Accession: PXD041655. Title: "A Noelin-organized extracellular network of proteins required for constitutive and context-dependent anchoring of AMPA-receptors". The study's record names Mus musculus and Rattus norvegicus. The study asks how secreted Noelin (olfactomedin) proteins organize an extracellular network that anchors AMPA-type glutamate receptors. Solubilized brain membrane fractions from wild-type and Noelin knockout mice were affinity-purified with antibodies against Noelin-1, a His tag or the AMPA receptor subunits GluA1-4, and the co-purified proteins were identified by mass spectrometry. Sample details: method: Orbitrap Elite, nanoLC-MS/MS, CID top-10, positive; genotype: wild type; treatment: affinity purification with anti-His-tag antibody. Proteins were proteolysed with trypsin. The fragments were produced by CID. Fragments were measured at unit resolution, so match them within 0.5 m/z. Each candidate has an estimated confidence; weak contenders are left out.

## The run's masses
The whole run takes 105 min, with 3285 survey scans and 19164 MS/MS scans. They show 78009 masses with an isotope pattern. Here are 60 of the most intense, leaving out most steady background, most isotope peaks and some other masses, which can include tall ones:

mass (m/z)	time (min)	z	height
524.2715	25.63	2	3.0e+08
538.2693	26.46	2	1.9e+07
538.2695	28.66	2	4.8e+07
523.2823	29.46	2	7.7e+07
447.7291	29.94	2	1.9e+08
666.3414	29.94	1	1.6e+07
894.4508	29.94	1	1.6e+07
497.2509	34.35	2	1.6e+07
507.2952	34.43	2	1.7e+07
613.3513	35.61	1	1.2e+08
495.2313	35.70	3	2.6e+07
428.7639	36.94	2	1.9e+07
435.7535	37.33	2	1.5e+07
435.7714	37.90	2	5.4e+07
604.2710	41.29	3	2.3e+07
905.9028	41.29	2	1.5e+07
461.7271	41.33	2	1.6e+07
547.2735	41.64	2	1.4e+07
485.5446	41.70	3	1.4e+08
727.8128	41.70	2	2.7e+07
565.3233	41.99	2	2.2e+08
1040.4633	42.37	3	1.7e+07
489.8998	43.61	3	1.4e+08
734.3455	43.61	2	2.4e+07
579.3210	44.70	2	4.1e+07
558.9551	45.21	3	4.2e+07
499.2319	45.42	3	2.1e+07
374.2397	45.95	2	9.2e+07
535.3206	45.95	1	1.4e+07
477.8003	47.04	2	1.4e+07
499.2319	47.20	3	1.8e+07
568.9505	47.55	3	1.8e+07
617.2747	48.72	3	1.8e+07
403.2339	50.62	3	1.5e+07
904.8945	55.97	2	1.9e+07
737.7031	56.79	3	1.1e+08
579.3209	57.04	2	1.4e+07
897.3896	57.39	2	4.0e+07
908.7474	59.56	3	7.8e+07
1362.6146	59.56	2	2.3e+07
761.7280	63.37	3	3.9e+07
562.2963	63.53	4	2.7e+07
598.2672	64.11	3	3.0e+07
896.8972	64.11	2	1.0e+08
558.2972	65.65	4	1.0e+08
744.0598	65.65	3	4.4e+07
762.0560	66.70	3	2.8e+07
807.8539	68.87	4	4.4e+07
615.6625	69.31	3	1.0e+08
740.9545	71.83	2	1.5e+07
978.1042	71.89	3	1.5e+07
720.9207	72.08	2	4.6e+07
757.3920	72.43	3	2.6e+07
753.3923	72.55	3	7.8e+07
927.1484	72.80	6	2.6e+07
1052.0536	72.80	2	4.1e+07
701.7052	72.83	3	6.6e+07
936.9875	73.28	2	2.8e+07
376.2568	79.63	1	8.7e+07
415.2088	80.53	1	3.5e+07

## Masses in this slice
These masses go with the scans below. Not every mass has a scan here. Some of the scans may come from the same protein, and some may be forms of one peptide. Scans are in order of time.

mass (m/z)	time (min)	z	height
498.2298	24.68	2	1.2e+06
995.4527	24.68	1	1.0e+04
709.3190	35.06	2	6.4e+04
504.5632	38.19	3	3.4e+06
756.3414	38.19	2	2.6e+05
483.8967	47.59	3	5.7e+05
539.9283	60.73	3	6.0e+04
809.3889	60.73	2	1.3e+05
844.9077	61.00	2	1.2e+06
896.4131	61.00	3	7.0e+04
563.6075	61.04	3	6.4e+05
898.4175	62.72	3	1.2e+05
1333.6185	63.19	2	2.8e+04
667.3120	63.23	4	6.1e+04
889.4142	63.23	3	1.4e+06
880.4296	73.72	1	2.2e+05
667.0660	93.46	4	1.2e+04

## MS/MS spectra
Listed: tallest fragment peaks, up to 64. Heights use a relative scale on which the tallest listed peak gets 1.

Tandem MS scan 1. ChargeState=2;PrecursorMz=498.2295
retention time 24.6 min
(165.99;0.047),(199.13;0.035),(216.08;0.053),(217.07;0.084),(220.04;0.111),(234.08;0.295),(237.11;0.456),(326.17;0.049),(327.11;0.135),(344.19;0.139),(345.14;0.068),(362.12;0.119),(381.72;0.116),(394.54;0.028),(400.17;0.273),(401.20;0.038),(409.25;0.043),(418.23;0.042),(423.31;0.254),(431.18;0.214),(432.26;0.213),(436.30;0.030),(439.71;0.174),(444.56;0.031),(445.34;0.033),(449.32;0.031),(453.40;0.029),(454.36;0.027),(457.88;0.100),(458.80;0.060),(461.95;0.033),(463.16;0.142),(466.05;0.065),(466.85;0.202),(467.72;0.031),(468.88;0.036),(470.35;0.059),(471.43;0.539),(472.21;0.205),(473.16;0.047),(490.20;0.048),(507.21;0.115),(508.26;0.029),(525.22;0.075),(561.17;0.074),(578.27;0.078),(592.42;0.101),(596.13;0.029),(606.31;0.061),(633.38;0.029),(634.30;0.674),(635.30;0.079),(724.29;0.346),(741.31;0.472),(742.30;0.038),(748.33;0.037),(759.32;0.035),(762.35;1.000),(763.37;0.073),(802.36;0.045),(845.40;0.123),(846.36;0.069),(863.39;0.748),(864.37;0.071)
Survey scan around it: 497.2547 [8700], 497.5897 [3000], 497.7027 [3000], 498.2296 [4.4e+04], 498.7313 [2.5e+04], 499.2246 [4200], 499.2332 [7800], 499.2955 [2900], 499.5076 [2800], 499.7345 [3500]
Possible peptides:
1) VHYAYQTN: 0.99
Source protein: Noelin (Olfm1, O88998)
Ions assigned:
(165.99;0.047) n/a,(199.13;0.035) n/a,(216.08;0.053) y2-H2O,(217.07;0.084) y2-NH3,(220.04;0.111) b2-NH3,(234.08;0.295) y2,(237.11;0.456) b2,(326.17;0.049) n/a,(327.11;0.135) n/a,(344.19;0.139) y3-H2O,(345.14;0.068) n/a,(362.12;0.119) y3,(381.72;0.116) b6^2+,(394.54;0.028) n/a,(400.17;0.273) b3,(401.20;0.038) b3 isotope,(409.25;0.043) n/a,(418.23;0.042) n/a,(423.31;0.254) n/a,(431.18;0.214) n/a,(432.26;0.213) n/a,(436.30;0.030) n/a,(439.71;0.174) y7-H2O^2+,(444.56;0.031) n/a,(445.34;0.033) n/a,(449.32;0.031) n/a,(453.40;0.029) n/a,(454.36;0.027) n/a,(457.88;0.100) n/a,(458.80;0.060) n/a,(461.95;0.033) n/a,(463.16;0.142) n/a,(466.05;0.065) n/a,(466.85;0.202) n/a,(467.72;0.031) n/a,(468.88;0.036) n/a,(470.35;0.059) n/a,(471.43;0.539) n/a,(472.21;0.205) n/a,(473.16;0.047) n/a,(490.20;0.048) n/a,(507.21;0.115) y4-H2O,(508.26;0.029) n/a,(525.22;0.075) y4,(561.17;0.074) n/a,(578.27;0.078) y5-H2O,(592.42;0.101) n/a,(596.13;0.029) n/a,(606.31;0.061) a5,(633.38;0.029) n/a,(634.30;0.674) b5,(635.30;0.079) b5 isotope,(724.29;0.346) n/a,(741.31;0.472) n/a,(742.30;0.038) n/a,(748.33;0.037) n/a,(759.32;0.035) y6,(762.35;1.000) b6,(763.37;0.073) b6 isotope,(802.36;0.045) n/a,(845.40;0.123) b7-H2O,(846.36;0.069) n/a,(863.39;0.748) b7,(864.37;0.071) b7 isotope

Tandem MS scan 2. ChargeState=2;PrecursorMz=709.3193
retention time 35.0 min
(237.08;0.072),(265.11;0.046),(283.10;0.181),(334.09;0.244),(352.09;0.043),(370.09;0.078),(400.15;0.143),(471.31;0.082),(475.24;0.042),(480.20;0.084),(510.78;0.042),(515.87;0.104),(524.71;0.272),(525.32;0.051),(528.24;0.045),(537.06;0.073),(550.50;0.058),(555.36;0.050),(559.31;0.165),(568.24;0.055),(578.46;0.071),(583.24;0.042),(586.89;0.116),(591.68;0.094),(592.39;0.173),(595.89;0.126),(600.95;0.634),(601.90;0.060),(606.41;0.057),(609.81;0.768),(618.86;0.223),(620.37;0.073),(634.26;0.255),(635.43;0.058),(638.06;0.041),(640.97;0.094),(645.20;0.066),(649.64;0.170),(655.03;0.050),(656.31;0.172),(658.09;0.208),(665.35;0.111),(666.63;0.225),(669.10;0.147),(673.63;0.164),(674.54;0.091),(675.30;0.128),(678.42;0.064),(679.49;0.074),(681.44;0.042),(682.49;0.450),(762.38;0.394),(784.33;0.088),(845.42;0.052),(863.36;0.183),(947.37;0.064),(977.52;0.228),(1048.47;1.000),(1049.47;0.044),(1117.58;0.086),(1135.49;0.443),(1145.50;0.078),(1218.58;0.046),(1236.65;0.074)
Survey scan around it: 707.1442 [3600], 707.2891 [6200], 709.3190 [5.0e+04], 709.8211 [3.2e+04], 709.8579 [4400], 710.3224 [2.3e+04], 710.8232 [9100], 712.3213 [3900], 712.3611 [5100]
Compared with scan 1, the neutral mass is about 422.18 Da heavier. Recurring here: that scan's b2, b3, b5, b6 and b7. Moved by the same mass: that scan's y2 to 656.31 (y6 here), y3 to 784.33 (y7 here), y4 to 947.37 (y8 here).
Possible peptides:
1) VHYAYQTNASTY: 0.99
Source protein: Noelin (Olfm1, O88998)
Ions assigned:
(237.08;0.072) b2,(265.11;0.046) y2-H2O,(283.10;0.181) y2,(334.09;0.244) n/a,(352.09;0.043) y3-H2O,(370.09;0.078) y3,(400.15;0.143) b3,(471.31;0.082) b4,(475.24;0.042) n/a,(480.20;0.084) n/a,(510.78;0.042) n/a,(515.87;0.104) n/a,(524.71;0.272) b9^2+,(525.32;0.051) n/a,(528.24;0.045) n/a,(537.06;0.073) n/a,(550.50;0.058) n/a,(555.36;0.050) y5,(559.31;0.165) n/a,(568.24;0.055) b10^2+,(578.46;0.071) n/a,(583.24;0.042) n/a,(586.89;0.116) n/a,(591.68;0.094) n/a,(592.39;0.173) n/a,(595.89;0.126) n/a,(600.95;0.634) n/a,(601.90;0.060) n/a,(606.41;0.057) a5,(609.81;0.768) b11-H2O^2+,(618.86;0.223) b11^2+,(620.37;0.073) n/a,(634.26;0.255) b5,(635.43;0.058) b5 isotope,(638.06;0.041) n/a,(640.97;0.094) n/a,(645.20;0.066) n/a,(649.64;0.170) n/a,(655.03;0.050) n/a,(656.31;0.172) y6,(658.09;0.208) n/a,(665.35;0.111) n/a,(666.63;0.225) n/a,(669.10;0.147) n/a,(673.63;0.164) n/a,(674.54;0.091) n/a,(675.30;0.128) n/a,(678.42;0.064) n/a,(679.49;0.074) n/a,(681.44;0.042) n/a,(682.49;0.450) n/a,(762.38;0.394) b6,(784.33;0.088) y7,(845.42;0.052) b7-H2O,(863.36;0.183) b7,(947.37;0.064) y8,(977.52;0.228) b8,(1048.47;1.000) b9,(1049.47;0.044) b9 isotope,(1117.58;0.086) n/a,(1135.49;0.443) b10,(1145.50;0.078) n/a,(1218.58;0.046) b11-H2O,(1236.65;0.074) b11

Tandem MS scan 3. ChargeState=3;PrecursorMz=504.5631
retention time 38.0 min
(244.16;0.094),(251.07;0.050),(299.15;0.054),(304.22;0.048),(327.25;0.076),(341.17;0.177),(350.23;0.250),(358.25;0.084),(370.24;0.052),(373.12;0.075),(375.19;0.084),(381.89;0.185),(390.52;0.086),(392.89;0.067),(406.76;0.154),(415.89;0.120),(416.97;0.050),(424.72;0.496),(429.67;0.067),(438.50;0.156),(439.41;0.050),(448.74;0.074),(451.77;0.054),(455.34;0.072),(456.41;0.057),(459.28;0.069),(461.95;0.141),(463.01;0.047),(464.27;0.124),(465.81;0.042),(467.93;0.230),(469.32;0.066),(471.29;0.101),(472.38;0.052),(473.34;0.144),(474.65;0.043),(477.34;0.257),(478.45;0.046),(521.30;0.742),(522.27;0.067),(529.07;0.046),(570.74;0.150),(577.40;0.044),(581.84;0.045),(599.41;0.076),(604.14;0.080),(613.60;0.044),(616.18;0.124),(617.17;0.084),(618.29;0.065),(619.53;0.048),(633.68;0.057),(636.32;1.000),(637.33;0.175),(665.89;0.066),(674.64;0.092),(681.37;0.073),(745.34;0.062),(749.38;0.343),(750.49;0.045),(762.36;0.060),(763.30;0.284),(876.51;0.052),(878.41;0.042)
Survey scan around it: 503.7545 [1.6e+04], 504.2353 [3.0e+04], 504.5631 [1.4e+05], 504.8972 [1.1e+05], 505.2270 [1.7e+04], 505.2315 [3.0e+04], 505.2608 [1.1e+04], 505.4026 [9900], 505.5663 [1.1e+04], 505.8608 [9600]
Possible peptides:
1) YS(fo)HISM(ox)LDYNPK: 0.55
2) YSHIS(fo)M(ox)LDYNPK: 0.20
3) (fo)-YSHISM(ox)LDYNPK: 0.10
Source protein: Noelin (Olfm1, O88998)
Ions assigned, assuming the first:
(244.16;0.094) y2,(251.07;0.050) a2,(299.15;0.054) n/a,(304.22;0.048) n/a,(327.25;0.076) n/a,(341.17;0.177) y3-NH3,(350.23;0.250) n/a,(358.25;0.084) y3,(370.24;0.052) n/a,(373.12;0.075) n/a,(375.19;0.084) y6^2+,(381.89;0.185) n/a,(390.52;0.086) n/a,(392.89;0.067) n/a,(406.76;0.154) n/a,(415.89;0.120) n/a,(416.97;0.050) n/a,(424.72;0.496) n/a,(429.67;0.067) n/a,(438.50;0.156) n/a,(439.41;0.050) n/a,(448.74;0.074) y7^2+,(451.77;0.054) n/a,(455.34;0.072) n/a,(456.41;0.057) n/a,(459.28;0.069) n/a,(461.95;0.141) n/a,(463.01;0.047) n/a,(464.27;0.124) n/a,(465.81;0.042) n/a,(467.93;0.230) n/a,(469.32;0.066) n/a,(471.29;0.101) n/a,(472.38;0.052) n/a,(473.34;0.144) n/a,(474.65;0.043) n/a,(477.34;0.257) n/a,(478.45;0.046) n/a,(521.30;0.742) y4,(522.27;0.067) y4 isotope,(529.07;0.046) n/a,(570.74;0.150) n/a,(577.40;0.044) n/a,(581.84;0.045) n/a,(599.41;0.076) n/a,(604.14;0.080) n/a,(613.60;0.044) n/a,(616.18;0.124) b5,(617.17;0.084) n/a,(618.29;0.065) n/a,(619.53;0.048) n/a,(633.68;0.057) n/a,(636.32;1.000) y5,(637.33;0.175) y5 isotope,(665.89;0.066) n/a,(674.64;0.092) n/a,(681.37;0.073) n/a,(745.34;0.062) b6-H2O,(749.38;0.343) y6,(750.49;0.045) y6 isotope,(762.36;0.060) n/a,(763.30;0.284) b6,(876.51;0.052) b7,(878.41;0.042) y7-H2O

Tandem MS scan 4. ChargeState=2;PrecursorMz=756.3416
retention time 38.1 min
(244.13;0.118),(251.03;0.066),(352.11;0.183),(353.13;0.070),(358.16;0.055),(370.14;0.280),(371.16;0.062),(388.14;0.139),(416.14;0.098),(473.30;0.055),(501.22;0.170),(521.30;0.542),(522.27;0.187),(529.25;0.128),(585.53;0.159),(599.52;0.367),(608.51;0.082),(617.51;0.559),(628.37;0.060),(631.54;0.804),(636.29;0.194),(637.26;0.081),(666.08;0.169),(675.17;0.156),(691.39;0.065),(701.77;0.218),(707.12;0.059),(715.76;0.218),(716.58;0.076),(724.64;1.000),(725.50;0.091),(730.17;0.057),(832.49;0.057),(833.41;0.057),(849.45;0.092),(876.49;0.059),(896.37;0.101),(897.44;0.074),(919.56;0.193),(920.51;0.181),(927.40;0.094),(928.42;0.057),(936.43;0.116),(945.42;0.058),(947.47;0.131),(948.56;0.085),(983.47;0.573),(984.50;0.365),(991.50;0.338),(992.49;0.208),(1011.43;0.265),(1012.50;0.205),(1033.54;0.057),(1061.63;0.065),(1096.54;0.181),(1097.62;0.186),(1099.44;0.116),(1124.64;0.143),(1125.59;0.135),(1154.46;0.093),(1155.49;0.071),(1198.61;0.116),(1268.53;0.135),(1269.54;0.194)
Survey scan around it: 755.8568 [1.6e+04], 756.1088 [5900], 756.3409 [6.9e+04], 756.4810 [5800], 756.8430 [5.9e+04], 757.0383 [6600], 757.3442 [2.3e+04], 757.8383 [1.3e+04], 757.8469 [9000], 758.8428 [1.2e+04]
Possible peptides:
1) YSHIS(fo)M(ox)LDYNPK: 0.80
Source protein: Noelin (Olfm1, O88998), if the peptide is right
Ions assigned:
(244.13;0.118) y2,(251.03;0.066) b2,(352.11;0.183) n/a,(353.13;0.070) n/a,(358.16;0.055) y3,(370.14;0.280) b3-H2O,(371.16;0.062) n/a,(388.14;0.139) b3,(416.14;0.098) n/a,(473.30;0.055) a4,(501.22;0.170) b4,(521.30;0.542) y4,(522.27;0.187) y4 isotope,(529.25;0.128) n/a,(585.53;0.159) n/a,(599.52;0.367) n/a,(608.51;0.082) n/a,(617.51;0.559) n/a,(628.37;0.060) n/a,(631.54;0.804) y10^2+,(636.29;0.194) y5,(637.26;0.081) y5 isotope,(666.08;0.169) n/a,(675.17;0.156) n/a,(691.39;0.065) n/a,(701.77;0.218) n/a,(707.12;0.059) n/a,(715.76;0.218) n/a,(716.58;0.076) n/a,(724.64;1.000) n/a,(725.50;0.091) n/a,(730.17;0.057) n/a,(832.49;0.057) n/a,(833.41;0.057) n/a,(849.45;0.092) n/a,(876.49;0.059) b7,(896.37;0.101) y7,(897.44;0.074) y7 isotope,(919.56;0.193) n/a,(920.51;0.181) n/a,(927.40;0.094) n/a,(928.42;0.057) n/a,(936.43;0.116) n/a,(945.42;0.058) n/a,(947.47;0.131) n/a,(948.56;0.085) n/a,(983.47;0.573) n/a,(984.50;0.365) n/a,(991.50;0.338) b8,(992.49;0.208) b8 isotope,(1011.43;0.265) y8,(1012.50;0.205) y8 isotope,(1033.54;0.057) n/a,(1061.63;0.065) n/a,(1096.54;0.181) n/a,(1097.62;0.186) n/a,(1099.44;0.116) n/a,(1124.64;0.143) y9,(1125.59;0.135) n/a,(1154.46;0.093) b9,(1155.49;0.071) b9 isotope,(1198.61;0.116) n/a,(1268.53;0.135) b10,(1269.54;0.194) n/a

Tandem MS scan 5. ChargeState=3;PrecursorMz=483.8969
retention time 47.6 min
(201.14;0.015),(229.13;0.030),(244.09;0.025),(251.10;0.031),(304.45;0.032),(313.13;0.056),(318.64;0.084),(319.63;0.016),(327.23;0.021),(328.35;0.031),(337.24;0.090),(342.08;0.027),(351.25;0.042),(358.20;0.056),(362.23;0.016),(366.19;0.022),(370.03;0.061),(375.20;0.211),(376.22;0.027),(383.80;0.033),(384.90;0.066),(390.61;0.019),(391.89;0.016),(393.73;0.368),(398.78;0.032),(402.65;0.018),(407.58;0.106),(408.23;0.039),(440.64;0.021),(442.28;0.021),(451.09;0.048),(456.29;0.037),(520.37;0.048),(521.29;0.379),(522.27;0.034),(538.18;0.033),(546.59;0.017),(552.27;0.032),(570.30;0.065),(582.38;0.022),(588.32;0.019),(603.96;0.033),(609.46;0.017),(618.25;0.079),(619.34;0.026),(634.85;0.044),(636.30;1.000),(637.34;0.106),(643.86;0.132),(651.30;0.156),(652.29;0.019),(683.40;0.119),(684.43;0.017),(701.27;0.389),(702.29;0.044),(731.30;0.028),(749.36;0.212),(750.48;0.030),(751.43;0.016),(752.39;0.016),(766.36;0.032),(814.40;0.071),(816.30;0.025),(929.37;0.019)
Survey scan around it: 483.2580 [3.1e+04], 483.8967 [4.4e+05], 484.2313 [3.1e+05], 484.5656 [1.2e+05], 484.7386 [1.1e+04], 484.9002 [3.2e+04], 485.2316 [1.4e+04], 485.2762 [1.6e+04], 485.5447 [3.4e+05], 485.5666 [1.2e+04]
Possible peptides:
1) YS(-h2o)HISMLDYNPK: 0.50
2) YSHIS(-h2o)MLDYNPK: 0.35
Source protein: Noelin (Olfm1, O88998)
Ions assigned, assuming the first:
(201.14;0.015) n/a,(229.13;0.030) n/a,(244.09;0.025) y2,(251.10;0.031) n/a,(304.45;0.032) n/a,(313.13;0.056) n/a,(318.64;0.084) y5^2+,(319.63;0.016) n/a,(327.23;0.021) n/a,(328.35;0.031) n/a,(337.24;0.090) n/a,(342.08;0.027) n/a,(351.25;0.042) b6^2+,(358.20;0.056) y3,(362.23;0.016) n/a,(366.19;0.022) n/a,(370.03;0.061) n/a,(375.20;0.211) y6^2+,(376.22;0.027) n/a,(383.80;0.033) n/a,(384.90;0.066) n/a,(390.61;0.019) n/a,(391.89;0.016) n/a,(393.73;0.368) n/a,(398.78;0.032) n/a,(402.65;0.018) n/a,(407.58;0.106) b7^2+,(408.23;0.039) n/a,(440.64;0.021) y7^2+,(442.28;0.021) n/a,(451.09;0.048) n/a,(456.29;0.037) n/a,(520.37;0.048) n/a,(521.29;0.379) y4,(522.27;0.034) y4 isotope,(538.18;0.033) n/a,(546.59;0.017) n/a,(552.27;0.032) b5-H2O,(570.30;0.065) b5,(582.38;0.022) n/a,(588.32;0.019) n/a,(603.96;0.033) b10^2+,(609.46;0.017) n/a,(618.25;0.079) y5-H2O,(619.34;0.026) n/a,(634.85;0.044) n/a,(636.30;1.000) y5,(637.34;0.106) y5 isotope,(643.86;0.132) y11^2+,(651.30;0.156) n/a,(652.29;0.019) n/a,(683.40;0.119) n/a,(684.43;0.017) n/a,(701.27;0.389) b6,(702.29;0.044) b6 isotope,(731.30;0.028) n/a,(749.36;0.212) y6,(750.48;0.030) y6 isotope,(751.43;0.016) n/a,(752.39;0.016) n/a,(766.36;0.032) n/a,(814.40;0.071) b7,(816.30;0.025) n/a,(929.37;0.019) b8

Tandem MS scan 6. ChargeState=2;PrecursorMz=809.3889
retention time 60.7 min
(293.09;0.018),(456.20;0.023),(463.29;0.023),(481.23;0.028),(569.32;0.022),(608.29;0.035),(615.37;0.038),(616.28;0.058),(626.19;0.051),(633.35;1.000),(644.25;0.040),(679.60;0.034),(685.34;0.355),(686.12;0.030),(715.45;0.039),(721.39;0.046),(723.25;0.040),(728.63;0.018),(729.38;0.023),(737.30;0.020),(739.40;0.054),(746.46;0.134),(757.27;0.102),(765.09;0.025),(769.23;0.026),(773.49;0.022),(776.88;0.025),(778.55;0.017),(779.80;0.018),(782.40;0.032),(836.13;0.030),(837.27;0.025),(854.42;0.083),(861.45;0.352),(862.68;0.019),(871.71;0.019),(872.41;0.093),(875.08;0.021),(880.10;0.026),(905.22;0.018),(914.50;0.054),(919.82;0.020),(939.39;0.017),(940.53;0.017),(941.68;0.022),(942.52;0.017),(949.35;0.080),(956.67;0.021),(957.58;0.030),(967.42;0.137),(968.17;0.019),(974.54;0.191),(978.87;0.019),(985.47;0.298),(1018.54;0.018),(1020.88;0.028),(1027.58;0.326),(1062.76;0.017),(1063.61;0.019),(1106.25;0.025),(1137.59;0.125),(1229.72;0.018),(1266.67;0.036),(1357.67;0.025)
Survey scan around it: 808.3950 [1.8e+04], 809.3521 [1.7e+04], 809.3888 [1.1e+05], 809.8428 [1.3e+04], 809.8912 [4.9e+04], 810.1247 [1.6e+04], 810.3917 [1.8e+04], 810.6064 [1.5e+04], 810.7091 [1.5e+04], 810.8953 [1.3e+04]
Possible peptides:
1) STYEYIDIPFQNK: 0.99
Source protein: Noelin (Olfm1, O88998)
Ions assigned:
(293.09;0.018) n/a,(456.20;0.023) n/a,(463.29;0.023) b4-H2O,(481.23;0.028) b4,(569.32;0.022) y9^2+,(608.29;0.035) n/a,(615.37;0.038) y5-H2O,(616.28;0.058) n/a,(626.19;0.051) b5-H2O,(633.35;1.000) y5,(644.25;0.040) b5,(679.60;0.034) n/a,(685.34;0.355) n/a,(686.12;0.030) n/a,(715.45;0.039) y11^2+,(721.39;0.046) n/a,(723.25;0.040) n/a,(728.63;0.018) n/a,(729.38;0.023) n/a,(737.30;0.020) n/a,(739.40;0.054) b6-H2O,(746.46;0.134) y6,(757.27;0.102) b6,(765.09;0.025) n/a,(769.23;0.026) n/a,(773.49;0.022) n/a,(776.88;0.025) n/a,(778.55;0.017) n/a,(779.80;0.018) n/a,(782.40;0.032) n/a,(836.13;0.030) n/a,(837.27;0.025) n/a,(854.42;0.083) b7-H2O,(861.45;0.352) y7,(862.68;0.019) n/a,(871.71;0.019) n/a,(872.41;0.093) b7,(875.08;0.021) n/a,(880.10;0.026) n/a,(905.22;0.018) n/a,(914.50;0.054) n/a,(919.82;0.020) n/a,(939.39;0.017) n/a,(940.53;0.017) n/a,(941.68;0.022) n/a,(942.52;0.017) n/a,(949.35;0.080) n/a,(956.67;0.021) y8-H2O,(957.58;0.030) n/a,(967.42;0.137) b8-H2O,(968.17;0.019) n/a,(974.54;0.191) y8,(978.87;0.019) n/a,(985.47;0.298) b8,(1018.54;0.018) n/a,(1020.88;0.028) n/a,(1027.58;0.326) n/a,(1062.76;0.017) n/a,(1063.61;0.019) n/a,(1106.25;0.025) n/a,(1137.59;0.125) y9,(1229.72;0.018) n/a,(1266.67;0.036) y10,(1357.67;0.025) b11

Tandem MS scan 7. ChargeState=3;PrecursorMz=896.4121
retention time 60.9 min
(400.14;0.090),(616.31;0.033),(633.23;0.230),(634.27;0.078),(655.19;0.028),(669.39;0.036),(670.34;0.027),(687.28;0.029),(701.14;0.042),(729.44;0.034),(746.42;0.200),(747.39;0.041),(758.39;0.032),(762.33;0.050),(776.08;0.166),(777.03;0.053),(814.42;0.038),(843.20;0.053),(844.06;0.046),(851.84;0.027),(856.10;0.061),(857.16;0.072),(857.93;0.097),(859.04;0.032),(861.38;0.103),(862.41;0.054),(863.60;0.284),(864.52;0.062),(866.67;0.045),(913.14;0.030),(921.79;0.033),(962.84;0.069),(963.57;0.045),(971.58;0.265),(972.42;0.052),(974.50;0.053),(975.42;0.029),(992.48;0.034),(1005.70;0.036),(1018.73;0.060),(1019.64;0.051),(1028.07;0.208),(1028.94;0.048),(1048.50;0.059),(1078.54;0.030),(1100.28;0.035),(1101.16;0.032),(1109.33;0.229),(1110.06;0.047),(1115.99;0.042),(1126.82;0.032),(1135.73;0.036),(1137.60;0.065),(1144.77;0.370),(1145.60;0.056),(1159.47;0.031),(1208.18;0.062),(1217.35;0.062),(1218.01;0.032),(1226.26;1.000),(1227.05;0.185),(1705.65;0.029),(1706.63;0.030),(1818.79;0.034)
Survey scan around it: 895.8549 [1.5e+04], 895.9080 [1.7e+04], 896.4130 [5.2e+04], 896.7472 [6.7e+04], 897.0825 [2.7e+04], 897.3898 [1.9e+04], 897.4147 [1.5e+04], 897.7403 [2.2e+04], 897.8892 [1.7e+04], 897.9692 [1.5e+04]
Compared with scan 6, this peptide measures about 1069.45 Da heavier. Recurring here: scan 6's y5, y6, y7, y8 and y9.
Possible peptides:
1) VHYAYQTNASTYEYIDIPFQNK with a sodium ion in place of a proton (+21.982 Da) (unlocalised): 0.90
Source protein: Noelin (Olfm1, O88998)
Ions assigned:
(400.14;0.090) b3,(616.31;0.033) n/a,(633.23;0.230) y5,(634.27;0.078) n/a,(655.19;0.028) n/a,(669.39;0.036) n/a,(670.34;0.027) n/a,(687.28;0.029) n/a,(701.14;0.042) n/a,(729.44;0.034) y6-NH3,(746.42;0.200) y6,(747.39;0.041) y6 isotope,(758.39;0.032) n/a,(762.33;0.050) b6,(776.08;0.166) b13^2+,(777.03;0.053) n/a,(814.42;0.038) n/a,(843.20;0.053) n/a,(844.06;0.046) n/a,(851.84;0.027) n/a,(856.10;0.061) y14^2+,(857.16;0.072) n/a,(857.93;0.097) n/a,(859.04;0.032) n/a,(861.38;0.103) y7,(862.41;0.054) y7 isotope,(863.60;0.284) y21^3+,(864.52;0.062) n/a,(866.67;0.045) n/a,(913.14;0.030) y15^2+,(921.79;0.033) n/a,(962.84;0.069) n/a,(963.57;0.045) y16^2+,(971.58;0.265) b16^2+,(972.42;0.052) n/a,(974.50;0.053) y8,(975.42;0.029) y8 isotope,(992.48;0.034) n/a,(1005.70;0.036) n/a,(1018.73;0.060) n/a,(1019.64;0.051) n/a,(1028.07;0.208) b17^2+,(1028.94;0.048) n/a,(1048.50;0.059) b9,(1078.54;0.030) n/a,(1100.28;0.035) n/a,(1101.16;0.032) n/a,(1109.33;0.229) y18^2+,(1110.06;0.047) n/a,(1115.99;0.042) n/a,(1126.82;0.032) n/a,(1135.73;0.036) n/a,(1137.60;0.065) y9,(1144.77;0.370) y19^2+,(1145.60;0.056) n/a,(1159.47;0.031) n/a,(1208.18;0.062) n/a,(1217.35;0.062) n/a,(1218.01;0.032) n/a,(1226.26;1.000) y20^2+,(1227.05;0.185) n/a,(1705.65;0.029) n/a,(1706.63;0.030) n/a,(1818.79;0.034) n/a

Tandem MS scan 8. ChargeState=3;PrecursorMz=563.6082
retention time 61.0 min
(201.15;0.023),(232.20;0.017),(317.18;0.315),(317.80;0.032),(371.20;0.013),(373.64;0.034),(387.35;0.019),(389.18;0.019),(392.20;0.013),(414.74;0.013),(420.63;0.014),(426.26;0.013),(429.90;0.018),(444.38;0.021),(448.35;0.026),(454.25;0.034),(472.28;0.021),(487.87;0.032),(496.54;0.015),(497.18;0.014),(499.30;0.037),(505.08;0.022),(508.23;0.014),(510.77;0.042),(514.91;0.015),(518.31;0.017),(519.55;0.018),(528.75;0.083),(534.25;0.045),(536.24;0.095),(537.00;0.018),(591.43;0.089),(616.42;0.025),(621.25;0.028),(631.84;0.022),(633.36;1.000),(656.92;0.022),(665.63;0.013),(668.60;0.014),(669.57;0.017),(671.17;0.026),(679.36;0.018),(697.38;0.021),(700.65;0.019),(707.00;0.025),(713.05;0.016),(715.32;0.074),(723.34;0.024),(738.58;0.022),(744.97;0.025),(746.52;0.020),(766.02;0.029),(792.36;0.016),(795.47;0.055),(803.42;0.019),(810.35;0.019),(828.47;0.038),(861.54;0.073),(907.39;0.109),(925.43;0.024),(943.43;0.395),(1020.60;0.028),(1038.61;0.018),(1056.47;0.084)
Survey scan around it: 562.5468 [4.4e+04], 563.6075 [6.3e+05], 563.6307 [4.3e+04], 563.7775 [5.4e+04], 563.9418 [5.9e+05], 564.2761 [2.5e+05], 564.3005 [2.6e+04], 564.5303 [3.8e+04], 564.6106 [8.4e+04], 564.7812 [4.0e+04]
Compared with scan 6, the neutral mass is about 71.04 Da heavier. Shared peaks include scan 6's y5 and y7. Moved by the same mass: that scan's b5 to 715.32 (b6 here), b6 to 828.47 (b7 here), b7 to 943.43 (b8 here), b8 to 1056.47 (b9 here).
Possible peptides:
1) ASTYEYIDIPFQNK: 0.99
Source protein: Noelin (Olfm1, O88998)
Ions assigned:
(201.15;0.023) n/a,(232.20;0.017) n/a,(317.18;0.315) y5^2+,(317.80;0.032) n/a,(371.20;0.013) n/a,(373.64;0.034) n/a,(387.35;0.019) n/a,(389.18;0.019) n/a,(392.20;0.013) n/a,(414.74;0.013) n/a,(420.63;0.014) n/a,(426.26;0.013) n/a,(429.90;0.018) n/a,(444.38;0.021) n/a,(448.35;0.026) n/a,(454.25;0.034) n/a,(472.28;0.021) b8^2+,(487.87;0.032) y8^2+,(496.54;0.015) n/a,(497.18;0.014) n/a,(499.30;0.037) n/a,(505.08;0.022) n/a,(508.23;0.014) n/a,(510.77;0.042) n/a,(514.91;0.015) n/a,(518.31;0.017) n/a,(519.55;0.018) n/a,(528.75;0.083) b9^2+,(534.25;0.045) b5-H2O,(536.24;0.095) y4,(537.00;0.018) n/a,(591.43;0.089) n/a,(616.42;0.025) y5-NH3,(621.25;0.028) n/a,(631.84;0.022) n/a,(633.36;1.000) y5,(656.92;0.022) n/a,(665.63;0.013) n/a,(668.60;0.014) n/a,(669.57;0.017) n/a,(671.17;0.026) n/a,(679.36;0.018) n/a,(697.38;0.021) b6-H2O,(700.65;0.019) n/a,(707.00;0.025) n/a,(713.05;0.016) n/a,(715.32;0.074) b6,(723.34;0.024) n/a,(738.58;0.022) n/a,(744.97;0.025) n/a,(746.52;0.020) n/a,(766.02;0.029) y12^2+,(792.36;0.016) n/a,(795.47;0.055) n/a,(803.42;0.019) n/a,(810.35;0.019) n/a,(828.47;0.038) b7,(861.54;0.073) y7,(907.39;0.109) n/a,(925.43;0.024) b8-H2O,(943.43;0.395) b8,(1020.60;0.028) n/a,(1038.61;0.018) n/a,(1056.47;0.084) b9

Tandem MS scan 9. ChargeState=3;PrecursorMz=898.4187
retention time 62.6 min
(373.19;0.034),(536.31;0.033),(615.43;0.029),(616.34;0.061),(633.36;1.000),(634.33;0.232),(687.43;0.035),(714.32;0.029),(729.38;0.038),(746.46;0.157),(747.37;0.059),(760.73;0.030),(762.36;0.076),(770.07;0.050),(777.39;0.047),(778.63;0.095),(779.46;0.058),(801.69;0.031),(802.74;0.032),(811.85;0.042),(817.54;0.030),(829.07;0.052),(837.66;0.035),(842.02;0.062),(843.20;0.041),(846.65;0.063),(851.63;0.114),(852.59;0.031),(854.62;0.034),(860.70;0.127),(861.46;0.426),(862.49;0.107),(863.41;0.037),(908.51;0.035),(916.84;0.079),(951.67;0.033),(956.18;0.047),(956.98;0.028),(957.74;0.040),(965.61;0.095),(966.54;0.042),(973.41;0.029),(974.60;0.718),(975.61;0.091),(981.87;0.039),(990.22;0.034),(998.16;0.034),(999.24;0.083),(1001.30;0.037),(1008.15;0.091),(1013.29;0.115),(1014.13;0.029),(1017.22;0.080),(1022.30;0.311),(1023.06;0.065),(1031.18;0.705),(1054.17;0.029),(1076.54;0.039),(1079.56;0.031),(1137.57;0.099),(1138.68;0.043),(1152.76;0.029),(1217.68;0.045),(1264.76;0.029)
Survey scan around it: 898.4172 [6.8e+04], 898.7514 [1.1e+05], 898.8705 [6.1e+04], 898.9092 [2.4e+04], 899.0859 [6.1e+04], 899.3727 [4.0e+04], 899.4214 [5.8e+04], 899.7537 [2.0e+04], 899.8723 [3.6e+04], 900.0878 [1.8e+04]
Possible peptides:
1) VHYAYQTNAS(fo)TYEYIDIPFQNK: 0.35
2) VHYAYQTNAST(fo)YEYIDIPFQNK: 0.30
3) VHYAYQT(fo)NASTYEYIDIPFQNK: 0.20
Source protein: Noelin (Olfm1, O88998)
Ions assigned, assuming the first:
(373.19;0.034) n/a,(536.31;0.033) y4,(615.43;0.029) n/a,(616.34;0.061) n/a,(633.36;1.000) y5,(634.33;0.232) n/a,(687.43;0.035) n/a,(714.32;0.029) b12^2+,(729.38;0.038) y6-NH3,(746.46;0.157) y6,(747.37;0.059) y6 isotope,(760.73;0.030) n/a,(762.36;0.076) b6,(770.07;0.050) n/a,(777.39;0.047) n/a,(778.63;0.095) b13^2+,(779.46;0.058) n/a,(801.69;0.031) n/a,(802.74;0.032) n/a,(811.85;0.042) n/a,(817.54;0.030) n/a,(829.07;0.052) n/a,(837.66;0.035) n/a,(842.02;0.062) n/a,(843.20;0.041) n/a,(846.65;0.063) n/a,(851.63;0.114) b14-H2O^2+,(852.59;0.031) n/a,(854.62;0.034) n/a,(860.70;0.127) b14^2+,(861.46;0.426) y7,(862.49;0.107) y7 isotope,(863.41;0.037) n/a,(908.51;0.035) n/a,(916.84;0.079) n/a,(951.67;0.033) n/a,(956.18;0.047) n/a,(956.98;0.028) n/a,(957.74;0.040) n/a,(965.61;0.095) b16-H2O^2+,(966.54;0.042) n/a,(973.41;0.029) n/a,(974.60;0.718) y8 or b16^2+,(975.61;0.091) n/a,(981.87;0.039) n/a,(990.22;0.034) n/a,(998.16;0.034) n/a,(999.24;0.083) n/a,(1001.30;0.037) n/a,(1008.15;0.091) n/a,(1013.29;0.115) n/a,(1014.13;0.029) n/a,(1017.22;0.080) n/a,(1022.30;0.311) n/a,(1023.06;0.065) n/a,(1031.18;0.705) b17^2+,(1054.17;0.029) n/a,(1076.54;0.039) n/a,(1079.56;0.031) b18^2+,(1137.57;0.099) y9,(1138.68;0.043) y9 isotope,(1152.76;0.029) n/a,(1217.68;0.045) n/a,(1264.76;0.029) n/a

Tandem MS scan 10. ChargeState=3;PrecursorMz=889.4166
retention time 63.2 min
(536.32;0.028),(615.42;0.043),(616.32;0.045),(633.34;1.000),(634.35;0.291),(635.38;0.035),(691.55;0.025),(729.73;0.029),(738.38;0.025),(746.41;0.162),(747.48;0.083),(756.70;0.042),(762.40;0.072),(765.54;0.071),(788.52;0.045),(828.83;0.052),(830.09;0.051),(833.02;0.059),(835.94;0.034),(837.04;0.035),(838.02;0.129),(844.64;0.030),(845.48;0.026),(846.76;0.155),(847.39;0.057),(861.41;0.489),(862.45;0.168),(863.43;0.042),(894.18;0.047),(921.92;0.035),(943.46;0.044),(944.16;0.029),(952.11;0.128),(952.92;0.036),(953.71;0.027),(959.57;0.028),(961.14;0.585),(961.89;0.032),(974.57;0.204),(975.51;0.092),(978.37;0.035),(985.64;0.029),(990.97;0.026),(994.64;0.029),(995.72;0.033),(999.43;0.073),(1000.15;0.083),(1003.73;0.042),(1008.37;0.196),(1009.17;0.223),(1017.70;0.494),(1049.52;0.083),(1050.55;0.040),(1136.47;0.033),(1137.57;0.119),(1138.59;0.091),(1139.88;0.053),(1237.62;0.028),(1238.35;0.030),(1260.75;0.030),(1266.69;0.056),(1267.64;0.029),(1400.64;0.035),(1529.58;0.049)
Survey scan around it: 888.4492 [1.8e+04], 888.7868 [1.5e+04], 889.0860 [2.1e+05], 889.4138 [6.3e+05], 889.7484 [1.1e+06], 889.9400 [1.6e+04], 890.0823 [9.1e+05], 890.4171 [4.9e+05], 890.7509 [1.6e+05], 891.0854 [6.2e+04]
Compared with scan 7, this peptide measures about 20.99 Da lighter. Shared peaks include that scan's b6, y5, y6, y7, y8 and y9. Moved by the same mass, divided by the ion's charge: that scan's b13^2+ to 765.54, b16^2+ to 961.14, b17^2+ to 1017.70.
Possible peptides:
1) VHYAYQTN(deam)ASTYEYIDIPFQNK: 0.95
Source protein: Noelin (Olfm1, O88998)
Ions assigned:
(536.32;0.028) y4,(615.42;0.043) y5-H2O,(616.32;0.045) n/a,(633.34;1.000) y5,(634.35;0.291) n/a,(635.38;0.035) n/a,(691.55;0.025) n/a,(729.73;0.029) n/a,(738.38;0.025) n/a,(746.41;0.162) y6,(747.48;0.083) y6 isotope,(756.70;0.042) n/a,(762.40;0.072) b6,(765.54;0.071) b13^2+,(788.52;0.045) n/a,(828.83;0.052) n/a,(830.09;0.051) n/a,(833.02;0.059) n/a,(835.94;0.034) n/a,(837.04;0.035) n/a,(838.02;0.129) b14-H2O^2+,(844.64;0.030) n/a,(845.48;0.026) n/a,(846.76;0.155) b14^2+,(847.39;0.057) n/a,(861.41;0.489) y7,(862.45;0.168) y7 isotope,(863.43;0.042) n/a,(894.18;0.047) n/a,(921.92;0.035) n/a,(943.46;0.044) n/a,(944.16;0.029) n/a,(952.11;0.128) b16-H2O^2+,(952.92;0.036) n/a,(953.71;0.027) n/a,(959.57;0.028) n/a,(961.14;0.585) b16^2+,(961.89;0.032) n/a,(974.57;0.204) y8,(975.51;0.092) y8 isotope,(978.37;0.035) b8,(985.64;0.029) n/a,(990.97;0.026) n/a,(994.64;0.029) n/a,(995.72;0.033) n/a,(999.43;0.073) n/a,(1000.15;0.083) n/a,(1003.73;0.042) n/a,(1008.37;0.196) n/a,(1009.17;0.223) n/a,(1017.70;0.494) b17^2+,(1049.52;0.083) b9,(1050.55;0.040) b9 isotope,(1136.47;0.033) b10,(1137.57;0.119) y9,(1138.59;0.091) y9 isotope,(1139.88;0.053) n/a,(1237.62;0.028) b11,(1238.35;0.030) n/a,(1260.75;0.030) b21^2+,(1266.69;0.056) y10,(1267.64;0.029) y10 isotope,(1400.64;0.035) b12,(1529.58;0.049) n/a

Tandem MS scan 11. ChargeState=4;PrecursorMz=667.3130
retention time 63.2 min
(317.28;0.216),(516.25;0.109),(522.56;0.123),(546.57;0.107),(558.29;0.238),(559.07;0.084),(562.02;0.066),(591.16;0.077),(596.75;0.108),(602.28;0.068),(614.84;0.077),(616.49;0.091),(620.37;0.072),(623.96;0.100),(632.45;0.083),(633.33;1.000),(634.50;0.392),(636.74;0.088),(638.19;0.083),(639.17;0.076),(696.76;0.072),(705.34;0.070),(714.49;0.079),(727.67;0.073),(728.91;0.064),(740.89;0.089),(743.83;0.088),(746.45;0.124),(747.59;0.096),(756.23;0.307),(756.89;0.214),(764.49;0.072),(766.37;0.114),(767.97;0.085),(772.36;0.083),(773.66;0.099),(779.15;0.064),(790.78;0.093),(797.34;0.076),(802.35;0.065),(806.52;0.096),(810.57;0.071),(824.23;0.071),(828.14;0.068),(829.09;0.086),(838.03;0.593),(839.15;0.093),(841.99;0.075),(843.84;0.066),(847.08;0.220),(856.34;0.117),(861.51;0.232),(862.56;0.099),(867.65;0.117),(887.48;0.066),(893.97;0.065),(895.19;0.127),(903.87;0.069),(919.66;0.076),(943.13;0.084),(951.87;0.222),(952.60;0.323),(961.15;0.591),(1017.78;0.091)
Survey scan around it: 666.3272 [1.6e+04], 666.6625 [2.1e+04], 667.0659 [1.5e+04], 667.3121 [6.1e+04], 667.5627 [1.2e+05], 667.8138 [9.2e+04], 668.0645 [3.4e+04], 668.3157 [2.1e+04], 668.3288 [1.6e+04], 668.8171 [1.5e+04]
Possible peptides:
1) VHYAYQTN(deam)ASTYEYIDIPFQNK: 0.45
2) VHYAYQ(deam)TNASTYEYIDIPFQNK: 0.25
Source protein: Noelin (Olfm1, O88998), if the peptide is right
Ions assigned, assuming the first:
(317.28;0.216) n/a,(516.25;0.109) n/a,(522.56;0.123) n/a,(546.57;0.107) n/a,(558.29;0.238) n/a,(559.07;0.084) n/a,(562.02;0.066) n/a,(591.16;0.077) n/a,(596.75;0.108) n/a,(602.28;0.068) n/a,(614.84;0.077) n/a,(616.49;0.091) n/a,(620.37;0.072) n/a,(623.96;0.100) n/a,(632.45;0.083) n/a,(633.33;1.000) y5,(634.50;0.392) y5 isotope,(636.74;0.088) n/a,(638.19;0.083) n/a,(639.17;0.076) n/a,(696.76;0.072) n/a,(705.34;0.070) n/a,(714.49;0.079) n/a,(727.67;0.073) n/a,(728.91;0.064) n/a,(740.89;0.089) n/a,(743.83;0.088) n/a,(746.45;0.124) y6,(747.59;0.096) n/a,(756.23;0.307) n/a,(756.89;0.214) n/a,(764.49;0.072) n/a,(766.37;0.114) y12^2+,(767.97;0.085) n/a,(772.36;0.083) n/a,(773.66;0.099) n/a,(779.15;0.064) n/a,(790.78;0.093) n/a,(797.34;0.076) n/a,(802.35;0.065) n/a,(806.52;0.096) n/a,(810.57;0.071) n/a,(824.23;0.071) n/a,(828.14;0.068) n/a,(829.09;0.086) n/a,(838.03;0.593) b14-H2O^2+,(839.15;0.093) n/a,(841.99;0.075) n/a,(843.84;0.066) n/a,(847.08;0.220) b14^2+,(856.34;0.117) n/a,(861.51;0.232) y7,(862.56;0.099) y7 isotope,(867.65;0.117) n/a,(887.48;0.066) n/a,(893.97;0.065) n/a,(895.19;0.127) n/a,(903.87;0.069) n/a,(919.66;0.076) n/a,(943.13;0.084) n/a,(951.87;0.222) n/a,(952.60;0.323) n/a,(961.15;0.591) b16^2+,(1017.78;0.091) b17^2+

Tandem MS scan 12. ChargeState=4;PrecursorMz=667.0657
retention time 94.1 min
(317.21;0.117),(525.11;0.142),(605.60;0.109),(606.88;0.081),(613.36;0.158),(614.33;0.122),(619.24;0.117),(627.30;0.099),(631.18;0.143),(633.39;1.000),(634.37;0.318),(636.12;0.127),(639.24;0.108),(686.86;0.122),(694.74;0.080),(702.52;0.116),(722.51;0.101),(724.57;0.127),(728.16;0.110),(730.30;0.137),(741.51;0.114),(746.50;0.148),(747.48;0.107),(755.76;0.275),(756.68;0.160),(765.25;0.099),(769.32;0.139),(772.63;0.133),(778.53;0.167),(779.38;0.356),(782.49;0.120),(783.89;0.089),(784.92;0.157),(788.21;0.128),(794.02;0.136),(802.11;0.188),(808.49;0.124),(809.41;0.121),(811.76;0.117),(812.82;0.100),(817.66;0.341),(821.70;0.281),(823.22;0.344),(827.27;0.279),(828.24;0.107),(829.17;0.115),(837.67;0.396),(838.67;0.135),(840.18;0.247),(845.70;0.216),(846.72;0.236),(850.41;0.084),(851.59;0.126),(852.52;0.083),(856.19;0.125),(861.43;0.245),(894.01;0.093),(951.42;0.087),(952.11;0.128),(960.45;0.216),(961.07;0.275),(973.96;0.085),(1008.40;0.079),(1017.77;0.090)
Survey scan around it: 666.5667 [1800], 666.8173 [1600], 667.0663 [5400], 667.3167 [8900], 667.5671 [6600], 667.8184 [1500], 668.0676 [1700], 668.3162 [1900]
Against scan 10, the neutral mass is about 0.99 Da lighter. The peaks in common include scan 10's b14^2+, y5, y6 and y7.
Possible peptides:
1) VHYAYQTNASTYEYIDIPFQNK: 0.90
Source protein: Noelin (Olfm1, O88998)
Ions assigned:
(317.21;0.117) n/a,(525.11;0.142) n/a,(605.60;0.109) n/a,(606.88;0.081) n/a,(613.36;0.158) n/a,(614.33;0.122) n/a,(619.24;0.117) n/a,(627.30;0.099) n/a,(631.18;0.143) n/a,(633.39;1.000) y5,(634.37;0.318) n/a,(636.12;0.127) n/a,(639.24;0.108) n/a,(686.86;0.122) n/a,(694.74;0.080) n/a,(702.52;0.116) n/a,(722.51;0.101) n/a,(724.57;0.127) n/a,(728.16;0.110) n/a,(730.30;0.137) n/a,(741.51;0.114) n/a,(746.50;0.148) y6,(747.48;0.107) n/a,(755.76;0.275) n/a,(756.68;0.160) n/a,(765.25;0.099) n/a,(769.32;0.139) n/a,(772.63;0.133) n/a,(778.53;0.167) n/a,(779.38;0.356) n/a,(782.49;0.120) n/a,(783.89;0.089) n/a,(784.92;0.157) n/a,(788.21;0.128) n/a,(794.02;0.136) n/a,(802.11;0.188) n/a,(808.49;0.124) n/a,(809.41;0.121) n/a,(811.76;0.117) n/a,(812.82;0.100) n/a,(817.66;0.341) n/a,(821.70;0.281) n/a,(823.22;0.344) n/a,(827.27;0.279) n/a,(828.24;0.107) n/a,(829.17;0.115) n/a,(837.67;0.396) b14-H2O^2+,(838.67;0.135) n/a,(840.18;0.247) n/a,(845.70;0.216) n/a,(846.72;0.236) b14^2+,(850.41;0.084) n/a,(851.59;0.126) n/a,(852.52;0.083) n/a,(856.19;0.125) n/a,(861.43;0.245) y7,(894.01;0.093) n/a,(951.42;0.087) n/a,(952.11;0.128) n/a,(960.45;0.216) b16^2+ or b8-NH3,(961.07;0.275) n/a,(973.96;0.085) n/a,(1008.40;0.079) n/a,(1017.77;0.090) n/a

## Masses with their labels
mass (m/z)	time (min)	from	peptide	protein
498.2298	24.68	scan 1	VHYAYQTN	Olfm1
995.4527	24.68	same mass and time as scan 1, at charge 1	VHYAYQTN	Olfm1
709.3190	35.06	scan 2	VHYAYQTNASTY	Olfm1
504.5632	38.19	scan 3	YS(fo)HISM(ox)LDYNPK (site uncertain)	Olfm1
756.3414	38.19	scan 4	YSHIS(fo)M(ox)LDYNPK (uncertain)	Olfm1, if the peptide is right
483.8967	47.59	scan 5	YS(-h2o)HISMLDYNPK (site uncertain)	Olfm1
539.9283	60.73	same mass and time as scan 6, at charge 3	STYEYIDIPFQNK	Olfm1
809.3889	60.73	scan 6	STYEYIDIPFQNK	Olfm1
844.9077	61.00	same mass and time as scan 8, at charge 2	ASTYEYIDIPFQNK	Olfm1
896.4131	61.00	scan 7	VHYAYQTNASTYEYIDIPFQNK + a sodium ion in place of a proton (+21.982 Da) (site open)	Olfm1
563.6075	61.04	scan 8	ASTYEYIDIPFQNK	Olfm1
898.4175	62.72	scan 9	VHYAYQTNAS(fo)TYEYIDIPFQNK (site uncertain)	Olfm1
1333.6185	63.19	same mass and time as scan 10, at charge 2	VHYAYQTN(deam)ASTYEYIDIPFQNK	Olfm1
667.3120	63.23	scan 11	VHYAYQTN(deam)ASTYEYIDIPFQNK (only a guess)	Olfm1, if the peptide is right
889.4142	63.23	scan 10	VHYAYQTN(deam)ASTYEYIDIPFQNK	Olfm1
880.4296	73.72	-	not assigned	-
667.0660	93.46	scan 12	VHYAYQTNASTYEYIDIPFQNK	Olfm1

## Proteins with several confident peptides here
- Scans 1, 2, 3, 5, 6, 7, 8, 9, 10 and 12: 6 peptides of Noelin (Olfm1, O88998). These scans cover residues 424-457 of its 485 residues. Scans 4 and 11 may belong here too.